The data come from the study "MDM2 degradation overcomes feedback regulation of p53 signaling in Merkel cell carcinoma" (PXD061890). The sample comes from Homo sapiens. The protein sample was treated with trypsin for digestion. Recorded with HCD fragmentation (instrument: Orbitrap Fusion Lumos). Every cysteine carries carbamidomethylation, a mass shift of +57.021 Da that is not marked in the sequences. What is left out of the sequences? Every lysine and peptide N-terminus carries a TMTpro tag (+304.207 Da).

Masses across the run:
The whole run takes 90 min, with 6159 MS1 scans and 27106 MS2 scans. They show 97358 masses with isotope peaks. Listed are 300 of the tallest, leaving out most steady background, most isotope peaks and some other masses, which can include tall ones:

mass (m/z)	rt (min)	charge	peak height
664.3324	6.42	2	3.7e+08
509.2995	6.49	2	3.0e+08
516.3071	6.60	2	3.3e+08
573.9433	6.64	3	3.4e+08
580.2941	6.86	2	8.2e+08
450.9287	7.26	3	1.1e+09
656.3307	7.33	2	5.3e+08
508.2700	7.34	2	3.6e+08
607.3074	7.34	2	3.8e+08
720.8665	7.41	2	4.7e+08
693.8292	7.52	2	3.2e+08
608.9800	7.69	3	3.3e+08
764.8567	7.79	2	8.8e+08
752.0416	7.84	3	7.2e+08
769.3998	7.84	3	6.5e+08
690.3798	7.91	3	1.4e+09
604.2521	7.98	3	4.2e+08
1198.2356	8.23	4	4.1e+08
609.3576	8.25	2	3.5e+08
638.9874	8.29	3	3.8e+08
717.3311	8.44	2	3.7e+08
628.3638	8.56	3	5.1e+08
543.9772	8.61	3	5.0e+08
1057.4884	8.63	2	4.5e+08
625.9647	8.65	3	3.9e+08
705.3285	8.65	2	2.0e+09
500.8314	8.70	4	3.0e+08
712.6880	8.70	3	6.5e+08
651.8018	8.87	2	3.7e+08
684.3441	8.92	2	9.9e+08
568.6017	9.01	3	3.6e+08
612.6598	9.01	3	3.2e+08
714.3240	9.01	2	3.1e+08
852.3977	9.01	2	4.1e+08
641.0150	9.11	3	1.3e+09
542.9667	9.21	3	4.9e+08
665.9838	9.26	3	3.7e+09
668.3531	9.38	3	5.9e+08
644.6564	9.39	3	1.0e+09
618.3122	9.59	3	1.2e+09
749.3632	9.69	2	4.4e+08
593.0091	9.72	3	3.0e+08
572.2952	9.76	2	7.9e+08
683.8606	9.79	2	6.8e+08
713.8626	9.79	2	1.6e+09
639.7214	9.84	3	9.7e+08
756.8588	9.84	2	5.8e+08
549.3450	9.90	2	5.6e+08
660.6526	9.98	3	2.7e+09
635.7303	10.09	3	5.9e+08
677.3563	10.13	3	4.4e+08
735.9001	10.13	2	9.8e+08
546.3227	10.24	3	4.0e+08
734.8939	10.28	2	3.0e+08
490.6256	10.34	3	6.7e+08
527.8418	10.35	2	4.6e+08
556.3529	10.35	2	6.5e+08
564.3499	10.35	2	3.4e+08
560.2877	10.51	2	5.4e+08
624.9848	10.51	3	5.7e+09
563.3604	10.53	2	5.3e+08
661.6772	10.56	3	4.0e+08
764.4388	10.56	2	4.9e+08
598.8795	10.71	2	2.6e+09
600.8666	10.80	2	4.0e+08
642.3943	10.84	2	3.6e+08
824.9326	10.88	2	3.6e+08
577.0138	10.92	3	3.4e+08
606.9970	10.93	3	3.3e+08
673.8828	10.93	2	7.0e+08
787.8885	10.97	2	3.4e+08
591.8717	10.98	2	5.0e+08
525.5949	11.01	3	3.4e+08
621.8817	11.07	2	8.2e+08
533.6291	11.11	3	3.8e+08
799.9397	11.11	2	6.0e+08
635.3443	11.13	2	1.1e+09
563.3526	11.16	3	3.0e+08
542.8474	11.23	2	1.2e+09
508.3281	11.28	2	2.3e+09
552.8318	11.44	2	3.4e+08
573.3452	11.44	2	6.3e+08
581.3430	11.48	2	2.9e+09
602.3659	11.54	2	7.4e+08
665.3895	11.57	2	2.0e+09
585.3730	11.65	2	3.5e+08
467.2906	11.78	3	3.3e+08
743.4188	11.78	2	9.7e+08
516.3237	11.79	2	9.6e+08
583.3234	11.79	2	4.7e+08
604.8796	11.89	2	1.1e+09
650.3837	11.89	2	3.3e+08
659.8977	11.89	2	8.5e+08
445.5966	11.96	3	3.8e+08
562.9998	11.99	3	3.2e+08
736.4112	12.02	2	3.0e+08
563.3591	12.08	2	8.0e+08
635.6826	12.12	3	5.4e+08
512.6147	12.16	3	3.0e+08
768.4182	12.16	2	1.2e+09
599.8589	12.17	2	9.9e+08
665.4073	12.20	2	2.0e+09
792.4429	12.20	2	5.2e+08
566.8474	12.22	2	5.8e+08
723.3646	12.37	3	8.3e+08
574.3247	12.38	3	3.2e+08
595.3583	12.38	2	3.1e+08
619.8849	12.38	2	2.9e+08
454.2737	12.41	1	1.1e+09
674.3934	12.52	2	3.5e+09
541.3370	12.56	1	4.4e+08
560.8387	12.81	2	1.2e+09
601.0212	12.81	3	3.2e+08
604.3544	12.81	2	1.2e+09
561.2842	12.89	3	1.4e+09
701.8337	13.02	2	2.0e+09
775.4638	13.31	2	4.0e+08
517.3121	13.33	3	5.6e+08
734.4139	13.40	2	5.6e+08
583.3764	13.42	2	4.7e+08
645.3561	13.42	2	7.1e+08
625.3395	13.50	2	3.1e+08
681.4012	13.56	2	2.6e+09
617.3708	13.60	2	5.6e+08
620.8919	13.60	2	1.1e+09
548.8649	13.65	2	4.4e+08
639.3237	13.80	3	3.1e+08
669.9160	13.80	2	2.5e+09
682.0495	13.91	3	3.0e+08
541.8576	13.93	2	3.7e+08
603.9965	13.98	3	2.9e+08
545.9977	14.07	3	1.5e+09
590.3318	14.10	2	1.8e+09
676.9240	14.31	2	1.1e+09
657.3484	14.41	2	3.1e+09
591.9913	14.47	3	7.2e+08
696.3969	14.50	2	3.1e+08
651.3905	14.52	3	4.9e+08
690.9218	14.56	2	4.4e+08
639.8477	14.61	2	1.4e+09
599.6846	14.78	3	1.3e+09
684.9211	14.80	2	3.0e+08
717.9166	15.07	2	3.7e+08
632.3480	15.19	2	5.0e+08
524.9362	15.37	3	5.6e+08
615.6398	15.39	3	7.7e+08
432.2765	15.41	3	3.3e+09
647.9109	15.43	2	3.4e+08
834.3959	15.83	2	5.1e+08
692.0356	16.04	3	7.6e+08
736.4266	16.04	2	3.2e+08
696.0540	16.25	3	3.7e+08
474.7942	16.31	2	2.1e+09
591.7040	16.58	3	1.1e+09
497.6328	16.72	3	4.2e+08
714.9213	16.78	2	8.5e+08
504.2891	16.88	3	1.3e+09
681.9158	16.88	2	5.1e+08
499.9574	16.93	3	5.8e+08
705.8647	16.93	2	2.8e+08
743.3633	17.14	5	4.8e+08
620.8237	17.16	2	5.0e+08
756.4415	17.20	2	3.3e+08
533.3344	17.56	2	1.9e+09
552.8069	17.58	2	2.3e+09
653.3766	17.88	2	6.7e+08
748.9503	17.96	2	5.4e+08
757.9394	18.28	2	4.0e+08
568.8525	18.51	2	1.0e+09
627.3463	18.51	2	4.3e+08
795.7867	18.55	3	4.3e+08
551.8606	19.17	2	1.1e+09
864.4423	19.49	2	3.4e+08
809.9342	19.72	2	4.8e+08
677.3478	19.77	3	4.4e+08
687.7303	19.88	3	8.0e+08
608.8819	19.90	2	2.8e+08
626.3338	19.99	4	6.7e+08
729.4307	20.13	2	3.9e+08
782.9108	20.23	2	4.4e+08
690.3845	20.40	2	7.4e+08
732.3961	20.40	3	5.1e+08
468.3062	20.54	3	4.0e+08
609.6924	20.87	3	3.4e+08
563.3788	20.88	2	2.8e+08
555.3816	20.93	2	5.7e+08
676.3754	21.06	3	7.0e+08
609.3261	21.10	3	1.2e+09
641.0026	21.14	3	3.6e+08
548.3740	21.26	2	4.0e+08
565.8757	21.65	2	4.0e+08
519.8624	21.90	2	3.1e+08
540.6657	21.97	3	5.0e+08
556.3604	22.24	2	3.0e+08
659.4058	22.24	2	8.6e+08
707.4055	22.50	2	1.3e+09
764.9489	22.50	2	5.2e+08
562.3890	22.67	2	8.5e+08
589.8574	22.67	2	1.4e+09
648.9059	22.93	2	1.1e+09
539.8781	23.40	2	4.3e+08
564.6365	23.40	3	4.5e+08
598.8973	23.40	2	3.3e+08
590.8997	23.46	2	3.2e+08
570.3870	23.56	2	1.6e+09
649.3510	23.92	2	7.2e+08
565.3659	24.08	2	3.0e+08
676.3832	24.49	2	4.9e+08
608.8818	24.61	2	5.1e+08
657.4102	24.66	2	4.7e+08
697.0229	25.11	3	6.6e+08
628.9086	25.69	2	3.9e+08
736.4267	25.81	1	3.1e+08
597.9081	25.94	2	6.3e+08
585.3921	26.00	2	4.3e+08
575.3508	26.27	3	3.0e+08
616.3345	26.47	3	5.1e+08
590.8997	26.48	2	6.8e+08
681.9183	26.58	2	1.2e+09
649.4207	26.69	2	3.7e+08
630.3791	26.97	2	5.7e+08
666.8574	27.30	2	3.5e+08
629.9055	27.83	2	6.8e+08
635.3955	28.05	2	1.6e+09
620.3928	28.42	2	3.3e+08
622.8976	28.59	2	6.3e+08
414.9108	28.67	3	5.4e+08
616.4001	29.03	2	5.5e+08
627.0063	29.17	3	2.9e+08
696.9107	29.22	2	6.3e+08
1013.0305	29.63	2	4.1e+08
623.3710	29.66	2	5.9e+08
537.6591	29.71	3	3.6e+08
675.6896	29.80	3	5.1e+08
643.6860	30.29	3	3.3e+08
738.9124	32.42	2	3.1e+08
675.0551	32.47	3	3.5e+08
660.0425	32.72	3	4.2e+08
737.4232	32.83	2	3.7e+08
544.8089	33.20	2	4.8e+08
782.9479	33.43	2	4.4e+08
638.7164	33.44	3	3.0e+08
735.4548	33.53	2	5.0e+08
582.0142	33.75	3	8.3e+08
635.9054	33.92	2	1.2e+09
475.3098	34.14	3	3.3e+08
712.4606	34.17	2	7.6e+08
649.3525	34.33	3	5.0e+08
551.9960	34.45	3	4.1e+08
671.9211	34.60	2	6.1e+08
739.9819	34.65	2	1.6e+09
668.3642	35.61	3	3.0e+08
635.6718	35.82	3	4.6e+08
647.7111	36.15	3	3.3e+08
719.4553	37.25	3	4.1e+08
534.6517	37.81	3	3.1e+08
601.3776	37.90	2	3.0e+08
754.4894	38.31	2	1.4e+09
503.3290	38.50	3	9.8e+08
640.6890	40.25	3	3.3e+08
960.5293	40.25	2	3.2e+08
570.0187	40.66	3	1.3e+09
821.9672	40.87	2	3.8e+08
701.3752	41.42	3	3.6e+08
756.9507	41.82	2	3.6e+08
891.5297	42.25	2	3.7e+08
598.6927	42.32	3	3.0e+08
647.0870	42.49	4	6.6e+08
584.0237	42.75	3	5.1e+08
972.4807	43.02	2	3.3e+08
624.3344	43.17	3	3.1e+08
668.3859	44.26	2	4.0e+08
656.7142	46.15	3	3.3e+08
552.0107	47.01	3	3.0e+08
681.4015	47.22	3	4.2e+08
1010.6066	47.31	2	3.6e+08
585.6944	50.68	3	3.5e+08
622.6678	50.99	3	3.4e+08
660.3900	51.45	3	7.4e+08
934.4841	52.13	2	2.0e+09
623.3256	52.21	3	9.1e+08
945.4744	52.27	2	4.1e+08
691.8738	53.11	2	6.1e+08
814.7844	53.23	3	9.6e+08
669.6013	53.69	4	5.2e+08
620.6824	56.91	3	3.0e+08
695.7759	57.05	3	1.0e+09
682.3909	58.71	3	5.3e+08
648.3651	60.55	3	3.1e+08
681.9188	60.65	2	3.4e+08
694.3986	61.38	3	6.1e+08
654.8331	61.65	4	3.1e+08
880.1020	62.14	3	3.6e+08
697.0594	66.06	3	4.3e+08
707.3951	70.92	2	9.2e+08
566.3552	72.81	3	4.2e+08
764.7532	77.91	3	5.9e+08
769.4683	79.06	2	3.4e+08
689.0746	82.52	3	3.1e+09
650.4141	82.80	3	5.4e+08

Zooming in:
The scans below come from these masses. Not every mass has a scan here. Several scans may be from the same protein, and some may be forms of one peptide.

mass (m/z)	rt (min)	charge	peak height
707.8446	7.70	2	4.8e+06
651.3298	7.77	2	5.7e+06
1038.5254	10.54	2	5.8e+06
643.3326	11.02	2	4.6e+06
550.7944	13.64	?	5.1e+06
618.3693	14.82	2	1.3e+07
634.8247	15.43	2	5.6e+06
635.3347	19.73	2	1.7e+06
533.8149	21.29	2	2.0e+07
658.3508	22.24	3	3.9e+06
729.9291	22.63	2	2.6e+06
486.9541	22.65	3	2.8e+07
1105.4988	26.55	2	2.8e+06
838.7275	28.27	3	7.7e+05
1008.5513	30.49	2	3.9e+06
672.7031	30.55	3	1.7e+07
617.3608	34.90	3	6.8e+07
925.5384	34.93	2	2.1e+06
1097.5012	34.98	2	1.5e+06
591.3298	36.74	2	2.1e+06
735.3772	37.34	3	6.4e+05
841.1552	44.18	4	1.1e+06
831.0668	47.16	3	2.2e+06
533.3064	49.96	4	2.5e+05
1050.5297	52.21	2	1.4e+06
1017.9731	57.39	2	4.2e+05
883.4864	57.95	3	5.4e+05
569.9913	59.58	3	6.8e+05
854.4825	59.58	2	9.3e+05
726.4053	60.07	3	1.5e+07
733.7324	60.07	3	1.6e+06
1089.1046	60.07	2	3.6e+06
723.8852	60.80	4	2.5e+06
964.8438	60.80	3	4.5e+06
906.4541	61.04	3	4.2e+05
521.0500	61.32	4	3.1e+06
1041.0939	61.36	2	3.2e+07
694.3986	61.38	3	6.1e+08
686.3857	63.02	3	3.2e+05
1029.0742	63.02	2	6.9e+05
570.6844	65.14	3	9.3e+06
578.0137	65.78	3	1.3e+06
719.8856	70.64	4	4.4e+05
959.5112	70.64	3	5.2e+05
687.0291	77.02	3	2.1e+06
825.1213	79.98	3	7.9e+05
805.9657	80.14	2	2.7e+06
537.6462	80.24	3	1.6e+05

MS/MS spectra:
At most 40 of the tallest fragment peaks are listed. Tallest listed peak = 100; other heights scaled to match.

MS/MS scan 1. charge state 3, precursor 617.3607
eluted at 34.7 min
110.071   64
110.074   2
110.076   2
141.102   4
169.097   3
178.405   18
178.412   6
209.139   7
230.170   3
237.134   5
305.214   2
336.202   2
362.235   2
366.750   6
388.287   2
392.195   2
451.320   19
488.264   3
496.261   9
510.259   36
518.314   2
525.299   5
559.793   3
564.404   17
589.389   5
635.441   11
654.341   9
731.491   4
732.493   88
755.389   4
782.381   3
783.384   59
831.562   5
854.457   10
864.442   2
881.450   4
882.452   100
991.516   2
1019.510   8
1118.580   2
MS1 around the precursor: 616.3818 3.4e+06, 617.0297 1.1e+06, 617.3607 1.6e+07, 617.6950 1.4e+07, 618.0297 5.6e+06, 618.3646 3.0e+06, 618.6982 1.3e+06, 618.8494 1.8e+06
Explained peaks:
y1	451.32
y2	564.40
y3	635.44
y4	732.49
y4²⁺	366.75
y5	831.56
b1	362.24
b2	525.30
b3	654.34
b4	783.38
b5	882.45
b6	1019.51
b6²⁺	510.26
b7	1118.58
b7²⁺	559.79
b5-H2O	864.44
a4	755.39
a5	854.46
a6	991.52
internal PA-CO	141.10
internal PA	169.10
internal VH-CO	209.14
internal VH	237.13
internal VHV	336.20
imm. H	110.07
tag ion	305.21
Possible peptides:
  GYEEVHVPALK	confident

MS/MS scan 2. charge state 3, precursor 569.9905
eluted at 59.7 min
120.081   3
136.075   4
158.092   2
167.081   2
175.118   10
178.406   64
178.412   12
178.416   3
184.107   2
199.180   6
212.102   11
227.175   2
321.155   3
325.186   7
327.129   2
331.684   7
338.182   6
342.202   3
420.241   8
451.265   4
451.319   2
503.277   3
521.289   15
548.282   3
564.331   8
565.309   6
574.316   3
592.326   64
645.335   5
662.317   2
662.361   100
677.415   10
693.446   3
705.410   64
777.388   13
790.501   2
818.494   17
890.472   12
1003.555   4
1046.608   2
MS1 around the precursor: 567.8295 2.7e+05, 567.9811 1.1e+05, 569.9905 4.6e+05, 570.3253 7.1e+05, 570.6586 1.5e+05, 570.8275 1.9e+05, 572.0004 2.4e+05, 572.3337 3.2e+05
Explained peaks:
y1	175.12
y2	338.18
y3	451.27
y4	565.31
y5	662.36
y5²⁺	331.68
y6	777.39
y7	890.47
y8	1003.56
b1	420.24
b2	521.29
b3	592.33
b4	705.41
b5	818.49
b7	1046.61
y1-NH3	158.09
y2-NH3	321.16
y4-NH3	548.28
y5-NH3	645.34
b2-H2O	503.28
b3-H2O	574.32
a3	564.33
a4	677.42
a5	790.50
internal PN-CO	184.11
internal LL-CO	199.18
internal PN	212.10
internal LL	227.18
internal PNI	325.19
internal DPN	327.13
internal LLD	342.20
imm. Y	136.08
Possible peptides:
  DTALLLDPNIYR	confident

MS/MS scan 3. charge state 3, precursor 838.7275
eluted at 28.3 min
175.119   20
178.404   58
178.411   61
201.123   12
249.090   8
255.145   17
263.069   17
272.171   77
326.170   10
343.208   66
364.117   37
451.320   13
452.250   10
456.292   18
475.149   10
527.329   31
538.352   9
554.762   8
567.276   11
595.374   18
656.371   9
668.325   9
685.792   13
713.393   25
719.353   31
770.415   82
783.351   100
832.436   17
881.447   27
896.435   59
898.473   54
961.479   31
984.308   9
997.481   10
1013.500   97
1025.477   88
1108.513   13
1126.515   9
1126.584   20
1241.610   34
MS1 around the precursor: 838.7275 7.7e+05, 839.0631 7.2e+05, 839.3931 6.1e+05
Explained peaks:
y1	175.12
y2	272.17
y3	343.21
y4	456.29
y5	527.33
y6	656.37
y7	713.39
y8	770.42
y9	898.47
y10	1013.50
y11	1126.58
y12	1241.61
b1	452.25
b2	567.28
b3	668.33
b4	783.35
b5	896.44
b6	1025.48
b7	1126.52
y2-NH3	255.15
y9-NH3	881.45
b4-CH4SO	719.35
b5-CH4SO	832.44
b6-CH4SO	961.48
b7-H2O	1108.51
a6	997.48
internal TM(ox)	249.09
internal M(ox)D	263.07
internal TM(ox)D	364.12
Possible peptides:
  M(ox)DTDLETM(ox)DLDQGGEALAPR	confident

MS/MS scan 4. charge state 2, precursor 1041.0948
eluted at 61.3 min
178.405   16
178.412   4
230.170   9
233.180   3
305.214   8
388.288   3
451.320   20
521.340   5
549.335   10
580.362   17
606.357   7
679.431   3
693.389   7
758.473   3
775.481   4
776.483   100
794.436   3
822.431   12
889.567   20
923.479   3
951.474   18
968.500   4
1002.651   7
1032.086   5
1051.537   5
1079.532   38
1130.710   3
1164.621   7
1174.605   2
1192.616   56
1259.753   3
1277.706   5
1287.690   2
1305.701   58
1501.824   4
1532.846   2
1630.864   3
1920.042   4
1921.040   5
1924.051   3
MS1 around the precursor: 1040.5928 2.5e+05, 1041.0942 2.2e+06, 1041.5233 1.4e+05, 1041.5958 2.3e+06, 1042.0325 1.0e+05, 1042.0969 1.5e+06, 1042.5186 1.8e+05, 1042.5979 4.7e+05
Explained peaks:
y1	451.32
y2	580.36
y3	679.43
y4	776.48
y5	889.57
y6	1002.65
y7	1130.71
y8	1259.75
y11	1532.85
b2	549.34
b3	606.36
b4	693.39
b5	822.43
b6	951.47
b7	1079.53
b8	1192.62
b9	1305.70
b11	1501.82
b12	1630.86
y4-H2O	758.47
b8-H2O	1174.61
b9-H2O	1287.69
a2	521.34
a5	794.44
a6	923.48
a7	1051.54
a8	1164.62
a9	1277.71
prec-H2O²⁺	1032.09
tag ion	305.21
Possible peptides:
  PFGSEEQLLPVEK	confident

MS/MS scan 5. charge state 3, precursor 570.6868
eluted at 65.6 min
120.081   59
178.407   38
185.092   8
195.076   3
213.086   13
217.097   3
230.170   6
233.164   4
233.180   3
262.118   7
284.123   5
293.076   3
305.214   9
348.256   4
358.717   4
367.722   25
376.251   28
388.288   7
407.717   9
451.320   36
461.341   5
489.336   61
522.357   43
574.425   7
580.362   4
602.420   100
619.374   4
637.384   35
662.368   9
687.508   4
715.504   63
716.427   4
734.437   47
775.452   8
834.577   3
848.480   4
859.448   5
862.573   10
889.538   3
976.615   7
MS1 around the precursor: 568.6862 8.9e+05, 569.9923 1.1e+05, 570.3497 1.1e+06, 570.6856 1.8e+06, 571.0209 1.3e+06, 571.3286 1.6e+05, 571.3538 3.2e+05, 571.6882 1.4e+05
Explained peaks:
y1	451.32
y2	522.36
y3	637.38
y4	734.44
y4²⁺	367.72
y5	848.48
b1	376.25
b2	489.34
b3	602.42
b4	715.50
b5	862.57
b6	976.62
y3-H2O	619.37
y4-H2O	716.43
y4-H2O²⁺	358.72
a1	348.26
a2	461.34
a3	574.43
a4	687.51
a5	834.58
internal PD-CO	185.09
internal PD	213.09
internal FN	262.12
internal PDA	284.12
imm. F	120.08
tag ion	305.21
Possible peptides:
  AIILFNPDAK	confident

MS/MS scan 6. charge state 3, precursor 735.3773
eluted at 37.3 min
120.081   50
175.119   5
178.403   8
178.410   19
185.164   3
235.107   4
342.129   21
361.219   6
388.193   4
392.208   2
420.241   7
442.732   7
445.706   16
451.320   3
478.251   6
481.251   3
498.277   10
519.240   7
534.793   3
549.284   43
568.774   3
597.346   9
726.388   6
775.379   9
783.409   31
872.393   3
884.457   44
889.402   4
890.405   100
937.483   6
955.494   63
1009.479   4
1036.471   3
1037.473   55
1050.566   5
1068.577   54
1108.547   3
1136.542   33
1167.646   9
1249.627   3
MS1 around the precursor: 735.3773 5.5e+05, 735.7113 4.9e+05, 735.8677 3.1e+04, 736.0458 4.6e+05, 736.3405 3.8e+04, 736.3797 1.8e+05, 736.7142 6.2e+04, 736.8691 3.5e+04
Explained peaks:
y1	175.12
y3	361.22
y4	498.28
y5	597.35
y6	726.39
y7	783.41
y7²⁺	392.21
y8	884.46
y8²⁺	442.73
y9	955.49
y9²⁺	478.25
y10	1068.58
y10²⁺	534.79
y11	1167.65
b1	420.24
b2	549.28
b4	775.38
b5	890.41
b6	1037.47
b7	1136.54
b8	1249.63
y4-NH3	481.25
y9-H2O	937.48
y10-H2O	1050.57
b5-H2O	872.39
a6	1009.48
a7	1108.55
internal PED	342.13
imm. F	120.08
Possible peptides:
  DEPEDFVIATGEVHSVR	confident

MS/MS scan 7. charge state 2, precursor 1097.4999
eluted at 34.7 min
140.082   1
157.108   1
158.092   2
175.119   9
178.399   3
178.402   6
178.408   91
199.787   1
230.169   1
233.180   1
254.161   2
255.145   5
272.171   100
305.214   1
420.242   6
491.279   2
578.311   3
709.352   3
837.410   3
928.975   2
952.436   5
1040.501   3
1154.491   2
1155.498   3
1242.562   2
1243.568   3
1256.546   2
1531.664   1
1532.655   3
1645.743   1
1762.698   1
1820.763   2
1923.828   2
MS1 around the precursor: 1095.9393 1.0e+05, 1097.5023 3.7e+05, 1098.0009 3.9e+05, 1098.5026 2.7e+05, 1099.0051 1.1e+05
Explained peaks:
y1	175.12
y2	272.17
y8	1040.50
y10	1242.56
b1	420.24
b2	491.28
b3	578.31
b4	709.35
b5	837.41
b6	952.44
b8	1154.49
b11	1531.66
y1-H2O	157.11
y1-NH3	158.09
y2-H2O	254.16
y2-NH3	255.15
tag ion	305.21
b8 iso1	1155.50
y10 iso1	1243.57
Possible peptides:
  DASMQDSDTFEIYDPR	confident

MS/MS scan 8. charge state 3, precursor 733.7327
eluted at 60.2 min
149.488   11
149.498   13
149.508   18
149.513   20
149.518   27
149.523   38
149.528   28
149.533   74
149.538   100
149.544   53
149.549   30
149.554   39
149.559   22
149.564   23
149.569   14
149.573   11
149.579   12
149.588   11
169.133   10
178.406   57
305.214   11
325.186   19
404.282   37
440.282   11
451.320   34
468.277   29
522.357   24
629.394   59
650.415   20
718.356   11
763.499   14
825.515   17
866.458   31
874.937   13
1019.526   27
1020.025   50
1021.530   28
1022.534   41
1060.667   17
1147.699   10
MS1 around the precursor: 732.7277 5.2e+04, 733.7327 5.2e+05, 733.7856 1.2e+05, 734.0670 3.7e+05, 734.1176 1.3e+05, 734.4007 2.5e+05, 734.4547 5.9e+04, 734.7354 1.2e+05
Explained peaks: nothing assigned
Possible peptides: no reliable match

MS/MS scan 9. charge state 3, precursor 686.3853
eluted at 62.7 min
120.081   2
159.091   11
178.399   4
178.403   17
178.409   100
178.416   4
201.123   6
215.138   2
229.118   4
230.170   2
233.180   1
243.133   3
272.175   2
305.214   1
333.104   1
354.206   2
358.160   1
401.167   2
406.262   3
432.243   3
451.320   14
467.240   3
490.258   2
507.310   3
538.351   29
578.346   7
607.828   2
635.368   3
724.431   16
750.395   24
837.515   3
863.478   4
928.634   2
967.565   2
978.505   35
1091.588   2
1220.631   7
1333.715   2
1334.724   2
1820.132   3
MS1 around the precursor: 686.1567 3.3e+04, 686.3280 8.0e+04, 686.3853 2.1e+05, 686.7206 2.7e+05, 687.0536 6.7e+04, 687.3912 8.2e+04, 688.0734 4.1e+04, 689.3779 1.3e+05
Explained peaks:
y1	451.32
y2	538.35
y3	724.43
y4	837.52
b1	406.26
b2	507.31
b3	578.35
b4	635.37
b5	750.40
b6	863.48
b7	978.51
b8	1091.59
b9	1220.63
b10	1333.72
y3-NH3²⁺	354.21
internal DI-CO	201.12
internal IE-CO	215.14
internal DI	229.12
internal IE	243.13
internal DIE	358.16
internal GDID	401.17
imm. W	159.09
tag ion	305.21
b10 iso1	1334.72
Possible peptides:
  TTAGDIDIELWSK	confident

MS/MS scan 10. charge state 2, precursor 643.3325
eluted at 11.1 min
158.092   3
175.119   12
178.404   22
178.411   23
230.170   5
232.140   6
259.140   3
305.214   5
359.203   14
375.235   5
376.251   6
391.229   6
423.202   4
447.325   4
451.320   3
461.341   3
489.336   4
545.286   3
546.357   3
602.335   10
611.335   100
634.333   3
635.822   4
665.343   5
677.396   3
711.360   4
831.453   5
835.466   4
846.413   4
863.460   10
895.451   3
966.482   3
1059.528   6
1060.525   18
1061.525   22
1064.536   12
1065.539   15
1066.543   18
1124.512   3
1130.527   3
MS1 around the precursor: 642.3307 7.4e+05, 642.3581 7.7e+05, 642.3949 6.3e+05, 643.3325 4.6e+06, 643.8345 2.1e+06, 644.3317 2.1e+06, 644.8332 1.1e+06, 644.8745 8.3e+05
Explained peaks:
y1	175.12
y3	423.20
b1	376.25
b2	489.34
b3	546.36
b4	677.40
b6	863.46
y1-NH3	158.09
y2-NH3	259.14
y3-CH4SO	359.20
y8-CH4SO	846.41
a2	461.34
a6	835.47
prec-CH4SO²⁺	611.34
tag ion	305.21
Possible peptides:
  AIGMADM(ox)TR	probable

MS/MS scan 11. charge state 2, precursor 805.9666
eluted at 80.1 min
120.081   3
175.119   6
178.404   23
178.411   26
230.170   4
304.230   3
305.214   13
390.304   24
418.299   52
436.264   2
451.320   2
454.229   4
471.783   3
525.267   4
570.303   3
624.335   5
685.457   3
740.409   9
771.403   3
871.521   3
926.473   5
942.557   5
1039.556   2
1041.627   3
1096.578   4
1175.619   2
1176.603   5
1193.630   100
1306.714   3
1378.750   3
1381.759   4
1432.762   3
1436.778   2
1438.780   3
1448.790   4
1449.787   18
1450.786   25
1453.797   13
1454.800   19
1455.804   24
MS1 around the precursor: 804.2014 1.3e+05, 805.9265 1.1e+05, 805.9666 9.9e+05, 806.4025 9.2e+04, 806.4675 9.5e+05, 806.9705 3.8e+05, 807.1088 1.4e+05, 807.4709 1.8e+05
Explained peaks:
y1	175.12
y4	570.30
y6	740.41
y8	926.47
y9	1039.56
y10	1096.58
y11	1193.63
b1	418.30
b4	685.46
b6	871.52
b7	942.56
b8	1041.63
y11-H2O	1175.62
y11-NH3	1176.60
a1	390.30
internal PGLGE	454.23
internal PGLGEA	525.27
imm. F	120.08
tag ion	305.21
Possible peptides:
  LPGLGEAVFFTR	confident

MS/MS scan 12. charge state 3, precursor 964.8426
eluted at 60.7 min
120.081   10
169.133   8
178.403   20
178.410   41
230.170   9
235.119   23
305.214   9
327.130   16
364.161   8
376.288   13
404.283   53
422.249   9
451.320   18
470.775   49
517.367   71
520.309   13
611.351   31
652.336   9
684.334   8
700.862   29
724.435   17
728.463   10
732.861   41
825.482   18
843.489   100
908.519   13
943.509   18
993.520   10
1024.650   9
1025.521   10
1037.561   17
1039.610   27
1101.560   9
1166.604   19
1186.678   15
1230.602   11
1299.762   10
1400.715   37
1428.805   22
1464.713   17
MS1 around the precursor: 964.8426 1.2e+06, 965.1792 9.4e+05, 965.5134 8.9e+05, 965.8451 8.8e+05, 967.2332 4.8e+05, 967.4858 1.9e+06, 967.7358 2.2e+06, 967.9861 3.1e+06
Explained peaks:
y1	451.32
y2	611.35
y3	724.44
y4	825.48
y6	1101.56
y7	1230.60
y8²⁺	684.33
y9	1464.71
y9²⁺	732.86
y14²⁺	1025.52
b1	404.28
b2	517.37
b4	728.46
b5	843.49
b7	1039.61
b8	1186.68
b9	1299.76
b10	1428.81
y5-CH4SO	908.52
y6-CH4SO	1037.56
y7-CH4SO	1166.60
y8-CH4SO²⁺	652.34
y9-CH4SO	1400.72
y9-CH4SO²⁺	700.86
y14-CH4SO²⁺	993.52
a1	376.29
prec-CH4SO³⁺	943.51
internal PH	235.12
internal PND	327.13
internal EPH	364.16
imm. F	120.08
tag ion	305.21
Possible peptides:
  VLPNDPVFLEPHEEM(ox)TLCK	confident

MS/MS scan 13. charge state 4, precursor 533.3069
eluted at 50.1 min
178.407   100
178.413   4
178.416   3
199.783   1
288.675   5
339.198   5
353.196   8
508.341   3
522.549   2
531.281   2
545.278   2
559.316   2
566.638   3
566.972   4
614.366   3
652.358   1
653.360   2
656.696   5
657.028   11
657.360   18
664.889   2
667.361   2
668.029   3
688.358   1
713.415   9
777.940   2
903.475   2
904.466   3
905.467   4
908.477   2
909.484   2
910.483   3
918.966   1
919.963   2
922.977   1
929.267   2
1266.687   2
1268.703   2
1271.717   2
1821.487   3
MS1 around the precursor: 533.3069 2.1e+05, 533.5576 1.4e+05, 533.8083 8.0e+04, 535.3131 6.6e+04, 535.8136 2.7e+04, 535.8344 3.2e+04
Explained peaks:
y2	508.34
y9²⁺	614.37
y10²⁺	664.89
y11²⁺	713.42
y12²⁺	777.94
b2²⁺	288.68
b3²⁺	353.20
b2-NH3	559.32
b3-NH3	688.36
Possible peptides:
  RDEPTGEVLSLVGK plus a sodium ion in place of a proton (+21.982 Da), site not determined	possible

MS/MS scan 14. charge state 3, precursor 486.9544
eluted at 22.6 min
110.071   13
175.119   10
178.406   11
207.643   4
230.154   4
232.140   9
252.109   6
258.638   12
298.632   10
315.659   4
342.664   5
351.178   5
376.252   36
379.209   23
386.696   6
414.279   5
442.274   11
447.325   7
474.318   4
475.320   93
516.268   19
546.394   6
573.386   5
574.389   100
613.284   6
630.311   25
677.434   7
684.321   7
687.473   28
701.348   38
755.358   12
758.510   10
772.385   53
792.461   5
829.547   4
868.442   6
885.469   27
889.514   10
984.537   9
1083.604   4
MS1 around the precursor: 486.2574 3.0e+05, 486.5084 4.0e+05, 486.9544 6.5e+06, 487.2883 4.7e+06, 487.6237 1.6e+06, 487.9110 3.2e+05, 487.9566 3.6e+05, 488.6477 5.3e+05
Explained peaks:
y1	175.12
y2	232.14
y3	379.21
y4	516.27
y4²⁺	258.64
y5	630.31
y5²⁺	315.66
y6	701.35
y6²⁺	351.18
y7	772.39
y7²⁺	386.70
y8	885.47
y9	984.54
y10	1083.60
b1	376.25
b2	475.32
b3	574.39
b4	687.47
b5	758.51
b6	829.55
y5-NH3	613.28
y6-NH3	684.32
y6-NH3²⁺	342.66
y7-NH3	755.36
y8-NH3	868.44
a2	447.33
a3	546.39
internal NH	252.11
imm. H	110.07
Possible peptides:
  AVVLAANHFGR	confident

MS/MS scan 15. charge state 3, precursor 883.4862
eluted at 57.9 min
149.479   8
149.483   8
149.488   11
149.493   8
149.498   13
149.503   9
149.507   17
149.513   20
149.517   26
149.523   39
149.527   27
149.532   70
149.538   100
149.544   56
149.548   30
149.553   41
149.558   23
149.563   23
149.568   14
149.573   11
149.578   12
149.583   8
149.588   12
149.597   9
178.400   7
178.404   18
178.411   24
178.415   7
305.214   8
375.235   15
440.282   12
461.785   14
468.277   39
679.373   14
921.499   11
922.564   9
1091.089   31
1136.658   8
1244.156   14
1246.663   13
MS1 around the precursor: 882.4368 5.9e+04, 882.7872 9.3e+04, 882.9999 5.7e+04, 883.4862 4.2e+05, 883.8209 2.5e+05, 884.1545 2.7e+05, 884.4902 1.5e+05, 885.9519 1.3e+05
Explained peaks:
y3	375.24
y5	922.56
y5²⁺	461.79
y7	1136.66
y16²⁺	1091.09
b1	468.28
b3	679.37
b5	921.50
a1	440.28
tag ion	305.21
Possible peptides:
  YPNIELSYEVVDKDSIR	probable

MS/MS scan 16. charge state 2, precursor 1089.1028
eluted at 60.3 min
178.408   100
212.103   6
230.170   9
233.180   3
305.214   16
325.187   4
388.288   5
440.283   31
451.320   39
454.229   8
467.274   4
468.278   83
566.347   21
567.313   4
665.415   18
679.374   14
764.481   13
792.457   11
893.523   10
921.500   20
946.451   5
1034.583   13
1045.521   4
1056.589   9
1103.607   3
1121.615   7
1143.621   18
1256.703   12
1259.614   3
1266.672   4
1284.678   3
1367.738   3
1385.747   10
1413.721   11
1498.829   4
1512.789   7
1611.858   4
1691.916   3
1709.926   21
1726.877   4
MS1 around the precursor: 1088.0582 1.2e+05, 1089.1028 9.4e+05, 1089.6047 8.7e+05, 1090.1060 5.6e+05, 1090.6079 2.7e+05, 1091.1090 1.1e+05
Compared with scan 15, the neutral mass is about 471.25 Da lighter. Recurring here: that scan's b1, b3 and b5. Shifted by that mass: scan 15's y5 to 451.32 (y1 here), y7 to 665.42 (y3 here).
Explained peaks:
y1	451.32
y2	566.35
y3	665.42
y4	764.48
y5	893.52
y6	1056.59
y7	1143.62
y8	1256.70
y9	1385.75
y10	1498.83
y12	1709.93
b1	468.28
b3	679.37
b4	792.46
b5	921.50
b6	1034.58
b7	1121.62
b8	1284.68
b9	1413.72
b10	1512.79
b11	1611.86
b12	1726.88
y9-H2O	1367.74
y12-H2O	1691.92
b7-H2O	1103.61
b8-H2O	1266.67
a1	440.28
internal PN	212.10
internal PNI	325.19
internal PNIE	454.23
internal PNIEL	567.31
tag ion	305.21
Possible peptides:
  YPNIELSYEVVDK	confident

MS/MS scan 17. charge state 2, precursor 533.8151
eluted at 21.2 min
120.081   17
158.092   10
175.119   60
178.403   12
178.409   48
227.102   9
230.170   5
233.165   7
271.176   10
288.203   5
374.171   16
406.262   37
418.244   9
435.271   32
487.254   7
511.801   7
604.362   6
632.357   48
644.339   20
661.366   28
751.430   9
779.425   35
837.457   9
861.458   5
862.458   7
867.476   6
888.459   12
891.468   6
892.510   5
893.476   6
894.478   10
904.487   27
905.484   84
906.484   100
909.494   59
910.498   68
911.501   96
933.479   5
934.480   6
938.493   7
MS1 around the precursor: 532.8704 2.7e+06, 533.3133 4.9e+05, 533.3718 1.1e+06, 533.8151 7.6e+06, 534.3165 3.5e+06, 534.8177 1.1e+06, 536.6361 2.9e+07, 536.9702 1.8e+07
Explained peaks: nothing assigned
Possible peptides: unidentified

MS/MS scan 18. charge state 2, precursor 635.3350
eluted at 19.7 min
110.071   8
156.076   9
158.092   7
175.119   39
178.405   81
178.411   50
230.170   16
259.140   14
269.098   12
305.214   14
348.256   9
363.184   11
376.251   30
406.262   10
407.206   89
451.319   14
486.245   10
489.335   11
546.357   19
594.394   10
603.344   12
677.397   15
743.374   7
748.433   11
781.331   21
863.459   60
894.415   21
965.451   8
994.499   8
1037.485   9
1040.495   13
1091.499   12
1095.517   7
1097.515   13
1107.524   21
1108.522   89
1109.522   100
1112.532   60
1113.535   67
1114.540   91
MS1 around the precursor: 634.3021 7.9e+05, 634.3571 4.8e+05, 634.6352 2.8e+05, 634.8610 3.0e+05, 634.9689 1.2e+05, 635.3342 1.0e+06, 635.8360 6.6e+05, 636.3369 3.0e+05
Compared with scan 10, this peptide measures about 15.99 Da lighter. Recurring here: that scan's b1, b2, b3, b4, b6 and y1. Shifted by that mass: scan 10's y3 to 407.21.
Explained peaks:
y1	175.12
y3	407.21
y7	781.33
y8	894.42
b1	376.25
b2	489.34
b3	546.36
b4	677.40
b5	748.43
b6	863.46
b7	994.50
y1-NH3	158.09
y2-NH3	259.14
a1	348.26
tag ion	305.21
Possible peptides:
  AIGMADMTR	confident

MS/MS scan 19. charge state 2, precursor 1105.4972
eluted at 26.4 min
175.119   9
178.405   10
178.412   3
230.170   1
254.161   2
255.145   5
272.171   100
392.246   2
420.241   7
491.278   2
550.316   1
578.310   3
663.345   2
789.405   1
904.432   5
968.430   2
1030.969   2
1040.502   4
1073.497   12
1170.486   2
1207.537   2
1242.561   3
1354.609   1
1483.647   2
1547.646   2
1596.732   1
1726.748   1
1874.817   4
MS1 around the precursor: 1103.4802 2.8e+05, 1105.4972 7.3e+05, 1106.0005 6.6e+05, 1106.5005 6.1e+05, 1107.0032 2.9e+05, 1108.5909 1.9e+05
Against scan 7, the neutral mass is about 15.99 Da heavier. Recurring here: scan 7's b1, b2, b3, y1, y2, y8 and y10. Shifted by that mass: scan 7's b6 to 968.43, b8 to 1170.49, b11 to 1547.65.
Explained peaks:
y1	175.12
y2	272.17
y5	663.35
y8	1040.50
y10	1242.56
b1	420.24
b2	491.28
b3	578.31
b6	968.43
b8	1170.49
b11	1547.65
y2-H2O	254.16
y2-NH3	255.15
y15-CH4SO	1726.75
b5-CH4SO	789.41
b6-CH4SO	904.43
b9-CH4SO	1207.54
b10-CH4SO	1354.61
b11-CH4SO	1483.65
b12-CH4SO	1596.73
b14-CH4SO	1874.82
a1	392.25
a3	550.32
prec-CH4SO²⁺	1073.50
Possible peptides:
  DASM(ox)QDSDTFEIYDPR	confident

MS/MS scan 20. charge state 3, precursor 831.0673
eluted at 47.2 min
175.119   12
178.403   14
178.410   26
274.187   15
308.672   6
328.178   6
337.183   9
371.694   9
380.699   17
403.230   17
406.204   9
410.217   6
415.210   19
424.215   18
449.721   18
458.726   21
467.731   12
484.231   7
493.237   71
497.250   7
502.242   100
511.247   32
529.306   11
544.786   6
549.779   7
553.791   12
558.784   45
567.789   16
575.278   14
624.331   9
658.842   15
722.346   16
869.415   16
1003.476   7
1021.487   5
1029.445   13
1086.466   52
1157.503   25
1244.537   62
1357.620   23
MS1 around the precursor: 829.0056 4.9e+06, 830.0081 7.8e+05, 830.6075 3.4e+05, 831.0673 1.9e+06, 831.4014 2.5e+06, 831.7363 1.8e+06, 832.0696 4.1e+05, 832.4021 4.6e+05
Explained peaks:
y1	175.12
y2	274.19
y3	403.23
y5	575.28
y6	722.35
y7	869.42
y8	1029.45
y9	1086.47
y10	1157.50
y11	1244.54
y12	1357.62
b2	529.31
b3²⁺	308.67
b4²⁺	337.18
b5²⁺	380.70
b6²⁺	424.22
b7²⁺	467.73
b8	1021.49
b8²⁺	511.25
b9²⁺	567.79
b10²⁺	624.33
b4-H2O²⁺	328.18
b5-H2O²⁺	371.69
b6-H2O²⁺	415.21
b7-H2O²⁺	458.73
b8-H2O	1003.48
b8-H2O²⁺	502.24
b9-H2O²⁺	558.78
b11-H2O²⁺	658.84
Possible peptides:
  SHSGSSSSLLSAGCFFGDEVR	confident

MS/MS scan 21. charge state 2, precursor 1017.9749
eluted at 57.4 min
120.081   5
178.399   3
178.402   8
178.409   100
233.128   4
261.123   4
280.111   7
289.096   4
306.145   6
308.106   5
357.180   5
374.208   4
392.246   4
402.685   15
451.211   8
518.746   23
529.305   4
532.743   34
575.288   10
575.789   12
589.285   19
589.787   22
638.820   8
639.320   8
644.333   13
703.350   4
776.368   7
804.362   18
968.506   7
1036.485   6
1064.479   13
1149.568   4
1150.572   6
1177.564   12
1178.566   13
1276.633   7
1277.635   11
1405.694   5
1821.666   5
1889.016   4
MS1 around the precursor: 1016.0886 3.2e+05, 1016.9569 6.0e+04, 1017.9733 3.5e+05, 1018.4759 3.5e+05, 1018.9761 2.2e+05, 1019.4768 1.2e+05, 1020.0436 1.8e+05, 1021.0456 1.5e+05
Explained peaks:
b1	392.25
b2	529.31
b3	644.33
b4	804.36
b6	1064.48
b7	1177.56
b7²⁺	589.29
b8	1276.63
b8²⁺	638.82
y3-H2O	306.15
a4	776.37
a6	1036.49
a7	1149.57
internal PYI	374.21
imm. F	120.08
b7²⁺ iso1	589.79
b8²⁺ iso1	639.32
b7 iso1	1178.57
Possible peptides:
  SHDCPYIVQCFGTF	confident

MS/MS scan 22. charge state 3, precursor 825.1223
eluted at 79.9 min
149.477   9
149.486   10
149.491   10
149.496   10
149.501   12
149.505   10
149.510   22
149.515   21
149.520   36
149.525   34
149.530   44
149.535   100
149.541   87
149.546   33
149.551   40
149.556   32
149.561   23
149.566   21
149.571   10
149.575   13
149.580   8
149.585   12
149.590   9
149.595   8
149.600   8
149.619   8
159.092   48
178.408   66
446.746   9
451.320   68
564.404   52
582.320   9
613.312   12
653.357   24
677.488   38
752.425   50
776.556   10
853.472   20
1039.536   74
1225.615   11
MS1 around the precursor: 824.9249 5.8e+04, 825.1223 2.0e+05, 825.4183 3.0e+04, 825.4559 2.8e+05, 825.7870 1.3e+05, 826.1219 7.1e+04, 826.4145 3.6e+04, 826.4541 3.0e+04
Explained peaks:
y1	451.32
y2	564.40
y3	677.49
y4	776.56
b2	582.32
b3	653.36
b4	752.43
b5	853.47
b7	1039.54
b8	1225.62
imm. W	159.09
Possible peptides:
  YNAVTGEWLDDEVLIK	confident

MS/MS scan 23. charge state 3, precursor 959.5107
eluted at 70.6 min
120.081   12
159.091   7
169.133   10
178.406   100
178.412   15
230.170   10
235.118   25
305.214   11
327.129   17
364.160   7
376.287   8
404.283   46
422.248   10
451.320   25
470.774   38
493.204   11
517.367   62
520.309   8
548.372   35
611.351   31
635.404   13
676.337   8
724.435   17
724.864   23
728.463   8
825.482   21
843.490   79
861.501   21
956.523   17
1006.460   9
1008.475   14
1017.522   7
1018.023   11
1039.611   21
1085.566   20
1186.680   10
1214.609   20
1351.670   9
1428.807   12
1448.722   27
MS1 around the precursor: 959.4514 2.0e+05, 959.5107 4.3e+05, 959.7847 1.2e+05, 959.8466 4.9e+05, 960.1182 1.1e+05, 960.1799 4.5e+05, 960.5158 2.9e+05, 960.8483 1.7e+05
Compared with scan 12, the neutral mass is about 16.00 Da lighter. Shared peaks include scan 12's b5, b7, b8, b10, y1, y2, y3 and y4. Moved by the same mass, divided by the ion's charge: that scan's y6 to 1085.57, y7 to 1214.61, y8²⁺ to 676.34, y9 to 1448.72, y9²⁺ to 724.86.
Explained peaks:
y1	451.32
y2	611.35
y3	724.44
y4	825.48
y5	956.52
y6	1085.57
y7	1214.61
y8	1351.67
y8²⁺	676.34
y9	1448.72
y9²⁺	724.86
y14²⁺	1017.52
b1	404.28
b2	517.37
b4	728.46
b5	843.49
b7	1039.61
b8	1186.68
b10	1428.81
a1	376.29
internal PH	235.12
internal PND	327.13
internal EPH	364.16
internal EPHE	493.20
imm. F	120.08
tag ion	305.21
y14²⁺ iso1	1018.02
Possible peptides:
  VLPNDPVFLEPHEEMTLCK	confident

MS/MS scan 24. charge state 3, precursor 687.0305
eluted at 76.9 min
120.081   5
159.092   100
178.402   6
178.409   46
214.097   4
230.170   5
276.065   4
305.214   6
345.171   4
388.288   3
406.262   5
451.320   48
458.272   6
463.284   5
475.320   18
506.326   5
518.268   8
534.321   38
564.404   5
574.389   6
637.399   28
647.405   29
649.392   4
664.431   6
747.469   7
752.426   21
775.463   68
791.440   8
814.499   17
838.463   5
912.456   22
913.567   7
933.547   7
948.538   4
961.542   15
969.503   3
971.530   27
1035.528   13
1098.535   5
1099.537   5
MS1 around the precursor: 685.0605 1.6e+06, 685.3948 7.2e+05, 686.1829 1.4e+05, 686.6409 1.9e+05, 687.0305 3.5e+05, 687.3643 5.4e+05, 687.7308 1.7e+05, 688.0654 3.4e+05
Explained peaks:
y1	451.32
y2	637.40
y3	752.43
y4	912.46
y5	1098.54
b1	406.26
b2	463.28
b3	534.32
b4	647.41
b5	775.46
b6	961.54
a3	506.33
a5	747.47
a6	933.55
internal CD	276.07
imm. W	159.09
tag ion	305.21
y5 iso1	1099.54
Possible peptides:
  TGALQWWCDWK	confident

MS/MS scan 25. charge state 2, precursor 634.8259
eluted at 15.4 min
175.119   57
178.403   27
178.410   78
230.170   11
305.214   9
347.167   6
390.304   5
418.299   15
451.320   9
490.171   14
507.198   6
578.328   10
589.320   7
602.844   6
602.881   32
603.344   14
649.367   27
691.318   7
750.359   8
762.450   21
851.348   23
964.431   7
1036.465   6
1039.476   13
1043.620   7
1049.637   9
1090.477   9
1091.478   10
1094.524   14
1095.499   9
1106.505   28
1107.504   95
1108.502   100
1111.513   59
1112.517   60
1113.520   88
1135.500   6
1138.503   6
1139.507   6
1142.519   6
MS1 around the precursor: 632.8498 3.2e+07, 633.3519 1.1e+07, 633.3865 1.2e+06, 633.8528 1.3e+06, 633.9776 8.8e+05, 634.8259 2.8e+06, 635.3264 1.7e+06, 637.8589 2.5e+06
Explained peaks:
y1	175.12
y3	347.17
y4	507.20
y6	691.32
y7	851.35
b1	418.30
b2	578.33
b3	649.37
b4	762.45
b7	1094.52
y4-NH3	490.17
a1	390.30
tag ion	305.21
Possible peptides:
  LCAICGDR	possible
  ICAICGDR	possible

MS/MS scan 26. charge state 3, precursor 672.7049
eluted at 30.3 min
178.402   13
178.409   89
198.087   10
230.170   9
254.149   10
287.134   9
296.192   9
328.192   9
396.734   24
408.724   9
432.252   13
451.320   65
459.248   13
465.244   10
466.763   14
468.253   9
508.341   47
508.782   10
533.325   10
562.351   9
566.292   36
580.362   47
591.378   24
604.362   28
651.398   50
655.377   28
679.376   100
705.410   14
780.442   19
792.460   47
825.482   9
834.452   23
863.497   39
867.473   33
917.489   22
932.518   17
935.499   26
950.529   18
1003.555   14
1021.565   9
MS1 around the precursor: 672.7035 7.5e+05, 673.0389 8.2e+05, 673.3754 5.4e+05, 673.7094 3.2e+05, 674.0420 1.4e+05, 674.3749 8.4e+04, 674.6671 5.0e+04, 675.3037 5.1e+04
Explained peaks:
y1	451.32
y2	580.36
y3	651.40
y4	780.44
y5	867.47
b1	465.24
b2	566.29
b3	679.38
b4	792.46
b5	863.50
b6	950.53
b7	1021.57
y2-H2O	562.35
b6-H2O	932.52
b7-H2O	1003.56
internal SAQ	287.13
Possible peptides:
  CTLLASAQSEAEK	confident

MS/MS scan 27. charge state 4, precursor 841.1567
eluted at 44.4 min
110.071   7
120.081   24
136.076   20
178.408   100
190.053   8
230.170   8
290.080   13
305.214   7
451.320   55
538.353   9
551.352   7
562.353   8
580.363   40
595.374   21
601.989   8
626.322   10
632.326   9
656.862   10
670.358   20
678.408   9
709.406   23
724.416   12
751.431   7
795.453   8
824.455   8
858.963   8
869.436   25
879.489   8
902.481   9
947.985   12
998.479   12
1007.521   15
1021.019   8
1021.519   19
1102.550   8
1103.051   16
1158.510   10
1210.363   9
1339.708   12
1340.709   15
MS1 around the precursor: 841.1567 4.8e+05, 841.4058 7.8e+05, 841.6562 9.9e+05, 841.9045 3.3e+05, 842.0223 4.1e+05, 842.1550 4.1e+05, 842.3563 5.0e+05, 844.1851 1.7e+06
Explained peaks:
y1	451.32
y2	580.36
y3	709.41
y4	869.44
y5	998.48
y6	1158.51
b2	551.35
b4	751.43
b5	879.49
b9	1339.71
b9²⁺	670.36
b15²⁺	1021.02
b16²⁺	1102.55
y2-H2O	562.35
b13-NH3²⁺	858.96
internal CE	290.08
imm. H	110.07
imm. F	120.08
imm. Y	136.08
tag ion	305.21
b16²⁺ iso1	1103.05
b9 iso1	1340.71
Possible peptides:
  FVAEQVSHHPPISCFYCECEEK	confident

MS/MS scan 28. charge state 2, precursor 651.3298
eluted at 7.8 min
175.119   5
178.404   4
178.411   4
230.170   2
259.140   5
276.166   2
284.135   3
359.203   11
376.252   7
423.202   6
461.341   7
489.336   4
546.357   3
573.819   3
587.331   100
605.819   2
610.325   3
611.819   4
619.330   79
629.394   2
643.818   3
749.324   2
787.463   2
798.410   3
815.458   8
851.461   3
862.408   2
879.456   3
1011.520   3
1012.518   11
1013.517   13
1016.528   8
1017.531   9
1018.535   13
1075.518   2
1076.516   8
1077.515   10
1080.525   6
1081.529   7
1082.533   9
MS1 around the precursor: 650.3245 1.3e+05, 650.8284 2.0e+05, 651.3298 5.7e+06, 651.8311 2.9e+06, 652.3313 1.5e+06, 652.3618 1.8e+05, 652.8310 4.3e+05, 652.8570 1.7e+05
Relative to scan 10, the neutral mass is about 15.99 Da heavier. Recurring here: scan 10's b1, b2, b3, y1 and y3. Moved by the same mass: that scan's b6 to 879.46.
Explained peaks:
y1	175.12
y2	276.17
y3	423.20
b1	376.25
b2	489.34
b3	546.36
b6	879.46
y2-NH3	259.14
y3-CH4SO	359.20
y7-CH4SO	749.32
y8-CH4SO	862.41
b4-CH4SO	629.39
b6-CH4SO	815.46
a2	461.34
a6	851.46
prec-CH4SO²⁺	619.33
Possible peptides:
  AIGM(ox)ADM(ox)TR	probable

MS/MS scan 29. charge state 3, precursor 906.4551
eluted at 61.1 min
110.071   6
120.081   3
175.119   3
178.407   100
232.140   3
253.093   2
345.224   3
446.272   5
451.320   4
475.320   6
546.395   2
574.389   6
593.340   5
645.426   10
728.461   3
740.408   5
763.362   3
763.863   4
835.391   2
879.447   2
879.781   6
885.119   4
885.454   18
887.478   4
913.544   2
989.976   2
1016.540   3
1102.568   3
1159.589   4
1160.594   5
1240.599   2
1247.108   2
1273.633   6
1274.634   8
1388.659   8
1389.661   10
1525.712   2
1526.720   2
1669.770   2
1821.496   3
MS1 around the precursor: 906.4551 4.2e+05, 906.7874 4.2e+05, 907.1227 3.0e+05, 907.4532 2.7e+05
Explained peaks:
y1	175.12
y2	232.14
y3	345.22
y4	446.27
y5	593.34
y6	740.41
y7	887.48
y9	1102.57
y10	1159.59
y11	1273.63
y12	1388.66
y13	1525.71
y13²⁺	763.36
y15	1669.77
y15²⁺	835.39
b2	475.32
b3	574.39
b4	645.43
b5-CH4SO	728.46
b7-CH4SO	913.54
a3	546.40
prec-CH4SO³⁺	885.12
imm. H	110.07
imm. F	120.08
y13²⁺ iso1	763.86
y10 iso1	1160.59
y11 iso1	1274.63
y12 iso1	1389.66
y13 iso1	1526.72
Possible peptides:
  GLVAM(ox)ANAGSHDNGSQFFFTLGR	confident

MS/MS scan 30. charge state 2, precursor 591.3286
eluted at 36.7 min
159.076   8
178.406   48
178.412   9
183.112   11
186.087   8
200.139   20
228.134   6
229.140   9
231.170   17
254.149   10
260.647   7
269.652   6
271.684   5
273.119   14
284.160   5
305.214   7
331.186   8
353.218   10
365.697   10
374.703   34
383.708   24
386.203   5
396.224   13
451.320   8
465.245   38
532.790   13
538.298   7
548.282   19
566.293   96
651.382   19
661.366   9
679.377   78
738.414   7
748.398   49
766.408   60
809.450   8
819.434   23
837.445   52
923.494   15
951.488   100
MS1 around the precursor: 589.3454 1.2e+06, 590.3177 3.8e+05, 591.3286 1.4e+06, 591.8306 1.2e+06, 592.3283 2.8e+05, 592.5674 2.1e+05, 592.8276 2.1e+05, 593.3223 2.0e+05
Explained peaks:
y2	231.17
b1	465.25
b2	566.29
b3	679.38
b4	766.41
b5	837.45
b6	951.49
b2-H2O	548.28
b3-H2O	661.37
b4-H2O	748.40
b5-H2O	819.43
a2	538.30
a3	651.38
a4	738.41
a5	809.45
a6	923.49
internal SA	159.08
internal AN	186.09
internal NL-CO	200.14
internal NL	228.13
internal SAN	273.12
internal LSAN	386.20
tag ion	305.21
Possible peptides:
  CTLSANLV	confident

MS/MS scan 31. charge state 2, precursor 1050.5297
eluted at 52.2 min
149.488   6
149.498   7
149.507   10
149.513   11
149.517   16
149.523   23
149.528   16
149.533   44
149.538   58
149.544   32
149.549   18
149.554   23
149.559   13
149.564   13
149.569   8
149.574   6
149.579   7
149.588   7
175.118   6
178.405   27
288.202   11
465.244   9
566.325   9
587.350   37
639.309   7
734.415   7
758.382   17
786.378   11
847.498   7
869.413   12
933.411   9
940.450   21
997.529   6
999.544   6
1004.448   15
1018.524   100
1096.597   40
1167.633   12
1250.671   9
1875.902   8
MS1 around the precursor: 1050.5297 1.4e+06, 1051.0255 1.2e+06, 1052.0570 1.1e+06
Explained peaks:
y1	175.12
y2	288.20
y5	587.35
y9	999.54
y10	1096.60
y11	1167.63
b1	465.24
b3	639.31
b4	786.38
b5	933.41
b6	1004.45
y12-CH4SO	1250.67
b5-CH4SO	869.41
b6-CH4SO	940.45
a4	758.38
prec-CH4SO²⁺	1018.52
Possible peptides:
  CSSFM(ox)APPVTDLGELR	confident

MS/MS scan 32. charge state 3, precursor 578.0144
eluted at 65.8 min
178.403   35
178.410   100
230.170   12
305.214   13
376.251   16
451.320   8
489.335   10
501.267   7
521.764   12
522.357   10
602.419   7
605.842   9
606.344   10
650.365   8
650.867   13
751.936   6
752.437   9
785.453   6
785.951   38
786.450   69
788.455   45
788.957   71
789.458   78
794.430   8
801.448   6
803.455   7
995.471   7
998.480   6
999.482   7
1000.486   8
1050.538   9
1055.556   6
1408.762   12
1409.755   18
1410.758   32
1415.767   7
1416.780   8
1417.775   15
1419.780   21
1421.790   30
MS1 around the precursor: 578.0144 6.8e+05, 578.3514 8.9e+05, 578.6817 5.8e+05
Explained peaks:
y1	451.32
y2	522.36
b1	376.25
b2	489.34
b3	602.42
tag ion	305.21
Possible peptides:
  AIILFNPDAK and a sodium ion in place of a proton (+21.982 Da), position not fixed by the fragments	possible

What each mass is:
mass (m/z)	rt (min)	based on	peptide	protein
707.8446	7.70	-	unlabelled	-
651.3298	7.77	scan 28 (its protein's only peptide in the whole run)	AIGM(ox)ADM(ox)TR	LPIN1 (or a close relative) (rests on one peptide)
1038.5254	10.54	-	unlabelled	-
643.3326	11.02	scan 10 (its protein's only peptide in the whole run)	AIGMADM(ox)TR	LPIN1 (or a close relative) (rests on one peptide)
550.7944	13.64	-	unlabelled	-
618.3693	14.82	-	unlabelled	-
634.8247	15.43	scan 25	LCAICGDR (I or L uncertain)	RXRB (or a close relative)
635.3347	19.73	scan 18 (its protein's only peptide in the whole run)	AIGMADMTR	LPIN1 (or a close relative) (rests on one peptide)
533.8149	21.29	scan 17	unlabelled	-
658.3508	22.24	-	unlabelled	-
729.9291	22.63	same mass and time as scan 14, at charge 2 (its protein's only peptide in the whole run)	AVVLAANHFGR	NNT (rests on one peptide)
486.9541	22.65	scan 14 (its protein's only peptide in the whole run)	AVVLAANHFGR	NNT (rests on one peptide)
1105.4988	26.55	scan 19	DASM(ox)QDSDTFEIYDPR	CWC27
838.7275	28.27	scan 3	M(ox)DTDLETM(ox)DLDQGGEALAPR	SNRNP200
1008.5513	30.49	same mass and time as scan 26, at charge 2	CTLLASAQSEAEK	SNRNP200
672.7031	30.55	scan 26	CTLLASAQSEAEK	SNRNP200
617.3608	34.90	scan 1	GYEEVHVPALK	SNRNP200
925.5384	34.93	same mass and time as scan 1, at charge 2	GYEEVHVPALK	SNRNP200
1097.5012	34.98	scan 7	DASMQDSDTFEIYDPR	CWC27
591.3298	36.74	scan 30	CTLSANLV	SNRNP200
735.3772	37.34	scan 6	DEPEDFVIATGEVHSVR	GMDS
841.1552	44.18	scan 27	FVAEQVSHHPPISCFYCECEEK	OSBPL10
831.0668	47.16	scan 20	SHSGSSSSLLSAGCFFGDEVR	TECPR1
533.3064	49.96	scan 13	RDEPTGEVLSLVGK, carrying a sodium ion in place of a proton (+21.982 Da) at an undetermined site (only a guess)	SNRNP200, if the peptide is right
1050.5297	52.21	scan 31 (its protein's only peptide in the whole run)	CSSFM(ox)APPVTDLGELR	CPOX (rests on one peptide)
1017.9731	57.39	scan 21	SHDCPYIVQCFGTF	MAP2K7
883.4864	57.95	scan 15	YPNIELSYEVVDKDSIR	SNRNP200
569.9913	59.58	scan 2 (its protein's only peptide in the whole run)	DTALLLDPNIYR	AEBP2 (rests on one peptide)
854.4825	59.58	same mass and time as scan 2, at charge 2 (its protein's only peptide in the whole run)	DTALLLDPNIYR	AEBP2 (rests on one peptide)
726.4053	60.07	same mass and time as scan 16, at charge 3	YPNIELSYEVVDK	SNRNP200
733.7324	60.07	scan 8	unlabelled	-
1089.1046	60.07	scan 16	YPNIELSYEVVDK	SNRNP200
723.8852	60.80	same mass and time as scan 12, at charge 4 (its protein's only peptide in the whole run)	VLPNDPVFLEPHEEM(ox)TLCK	CCNH (rests on one peptide)
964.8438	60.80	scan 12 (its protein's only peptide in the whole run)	VLPNDPVFLEPHEEM(ox)TLCK	CCNH (rests on one peptide)
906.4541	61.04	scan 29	GLVAM(ox)ANAGSHDNGSQFFFTLGR	CWC27
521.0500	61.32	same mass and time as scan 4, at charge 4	PFGSEEQLLPVEK	SNRNP200
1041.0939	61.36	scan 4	PFGSEEQLLPVEK	SNRNP200
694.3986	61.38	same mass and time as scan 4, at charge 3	PFGSEEQLLPVEK	SNRNP200
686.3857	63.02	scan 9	TTAGDIDIELWSK	CWC27
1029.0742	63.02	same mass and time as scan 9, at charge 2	TTAGDIDIELWSK	CWC27
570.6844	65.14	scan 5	AIILFNPDAK	RXRB
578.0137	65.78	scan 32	AIILFNPDAK with a sodium ion in place of a proton (+21.982 Da); the site is not settled (only a guess)	RXRB, if the peptide is right
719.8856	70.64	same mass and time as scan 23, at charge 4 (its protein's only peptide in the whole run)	VLPNDPVFLEPHEEMTLCK	CCNH (rests on one peptide)
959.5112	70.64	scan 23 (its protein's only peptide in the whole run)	VLPNDPVFLEPHEEMTLCK	CCNH (rests on one peptide)
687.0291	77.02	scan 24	TGALQWWCDWK	TECPR1
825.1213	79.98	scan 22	YNAVTGEWLDDEVLIK	EEF2K
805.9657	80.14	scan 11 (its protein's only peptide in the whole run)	LPGLGEAVFFTR	ATG9A (rests on one peptide)
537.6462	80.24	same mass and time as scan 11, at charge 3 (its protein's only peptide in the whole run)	LPGLGEAVFFTR	ATG9A (rests on one peptide)

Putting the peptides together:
- Scans 1, 3, 4, 15, 16, 26 and 30: 7 peptides of U5 small nuclear ribonucleoprotein 200 kDa helicase (SNRNP200, O75643). These scans cover residues 238-245, 331-343, 387-406, 441-451, 454-466 and 2014-2030 of its 2136 residues. Scan 13 may belong here too.
- Scans 5 and 25: 2 peptides of Retinoic acid receptor RXR-beta (RXRB, P28702). These scans cover residues 204-211 and 443-452 of its 533 residues. 1 of the peptides could also come from a close relative. Scan 32 may belong here too.
- Scans 7, 9, 19 and 29: 3 peptides of Spliceosome-associated protein CWC27 homolog (CWC27, Q6UX04). These scans cover residues 19-31, 97-119 and 435-450 of its 472 residues.
- Scans 20 and 24: 2 peptides of Tectonin beta-propeller repeat-containing protein 1 (TECPR1, Q7Z6L1). These scans cover residues 384-404 and 612-622 of its 1165 residues.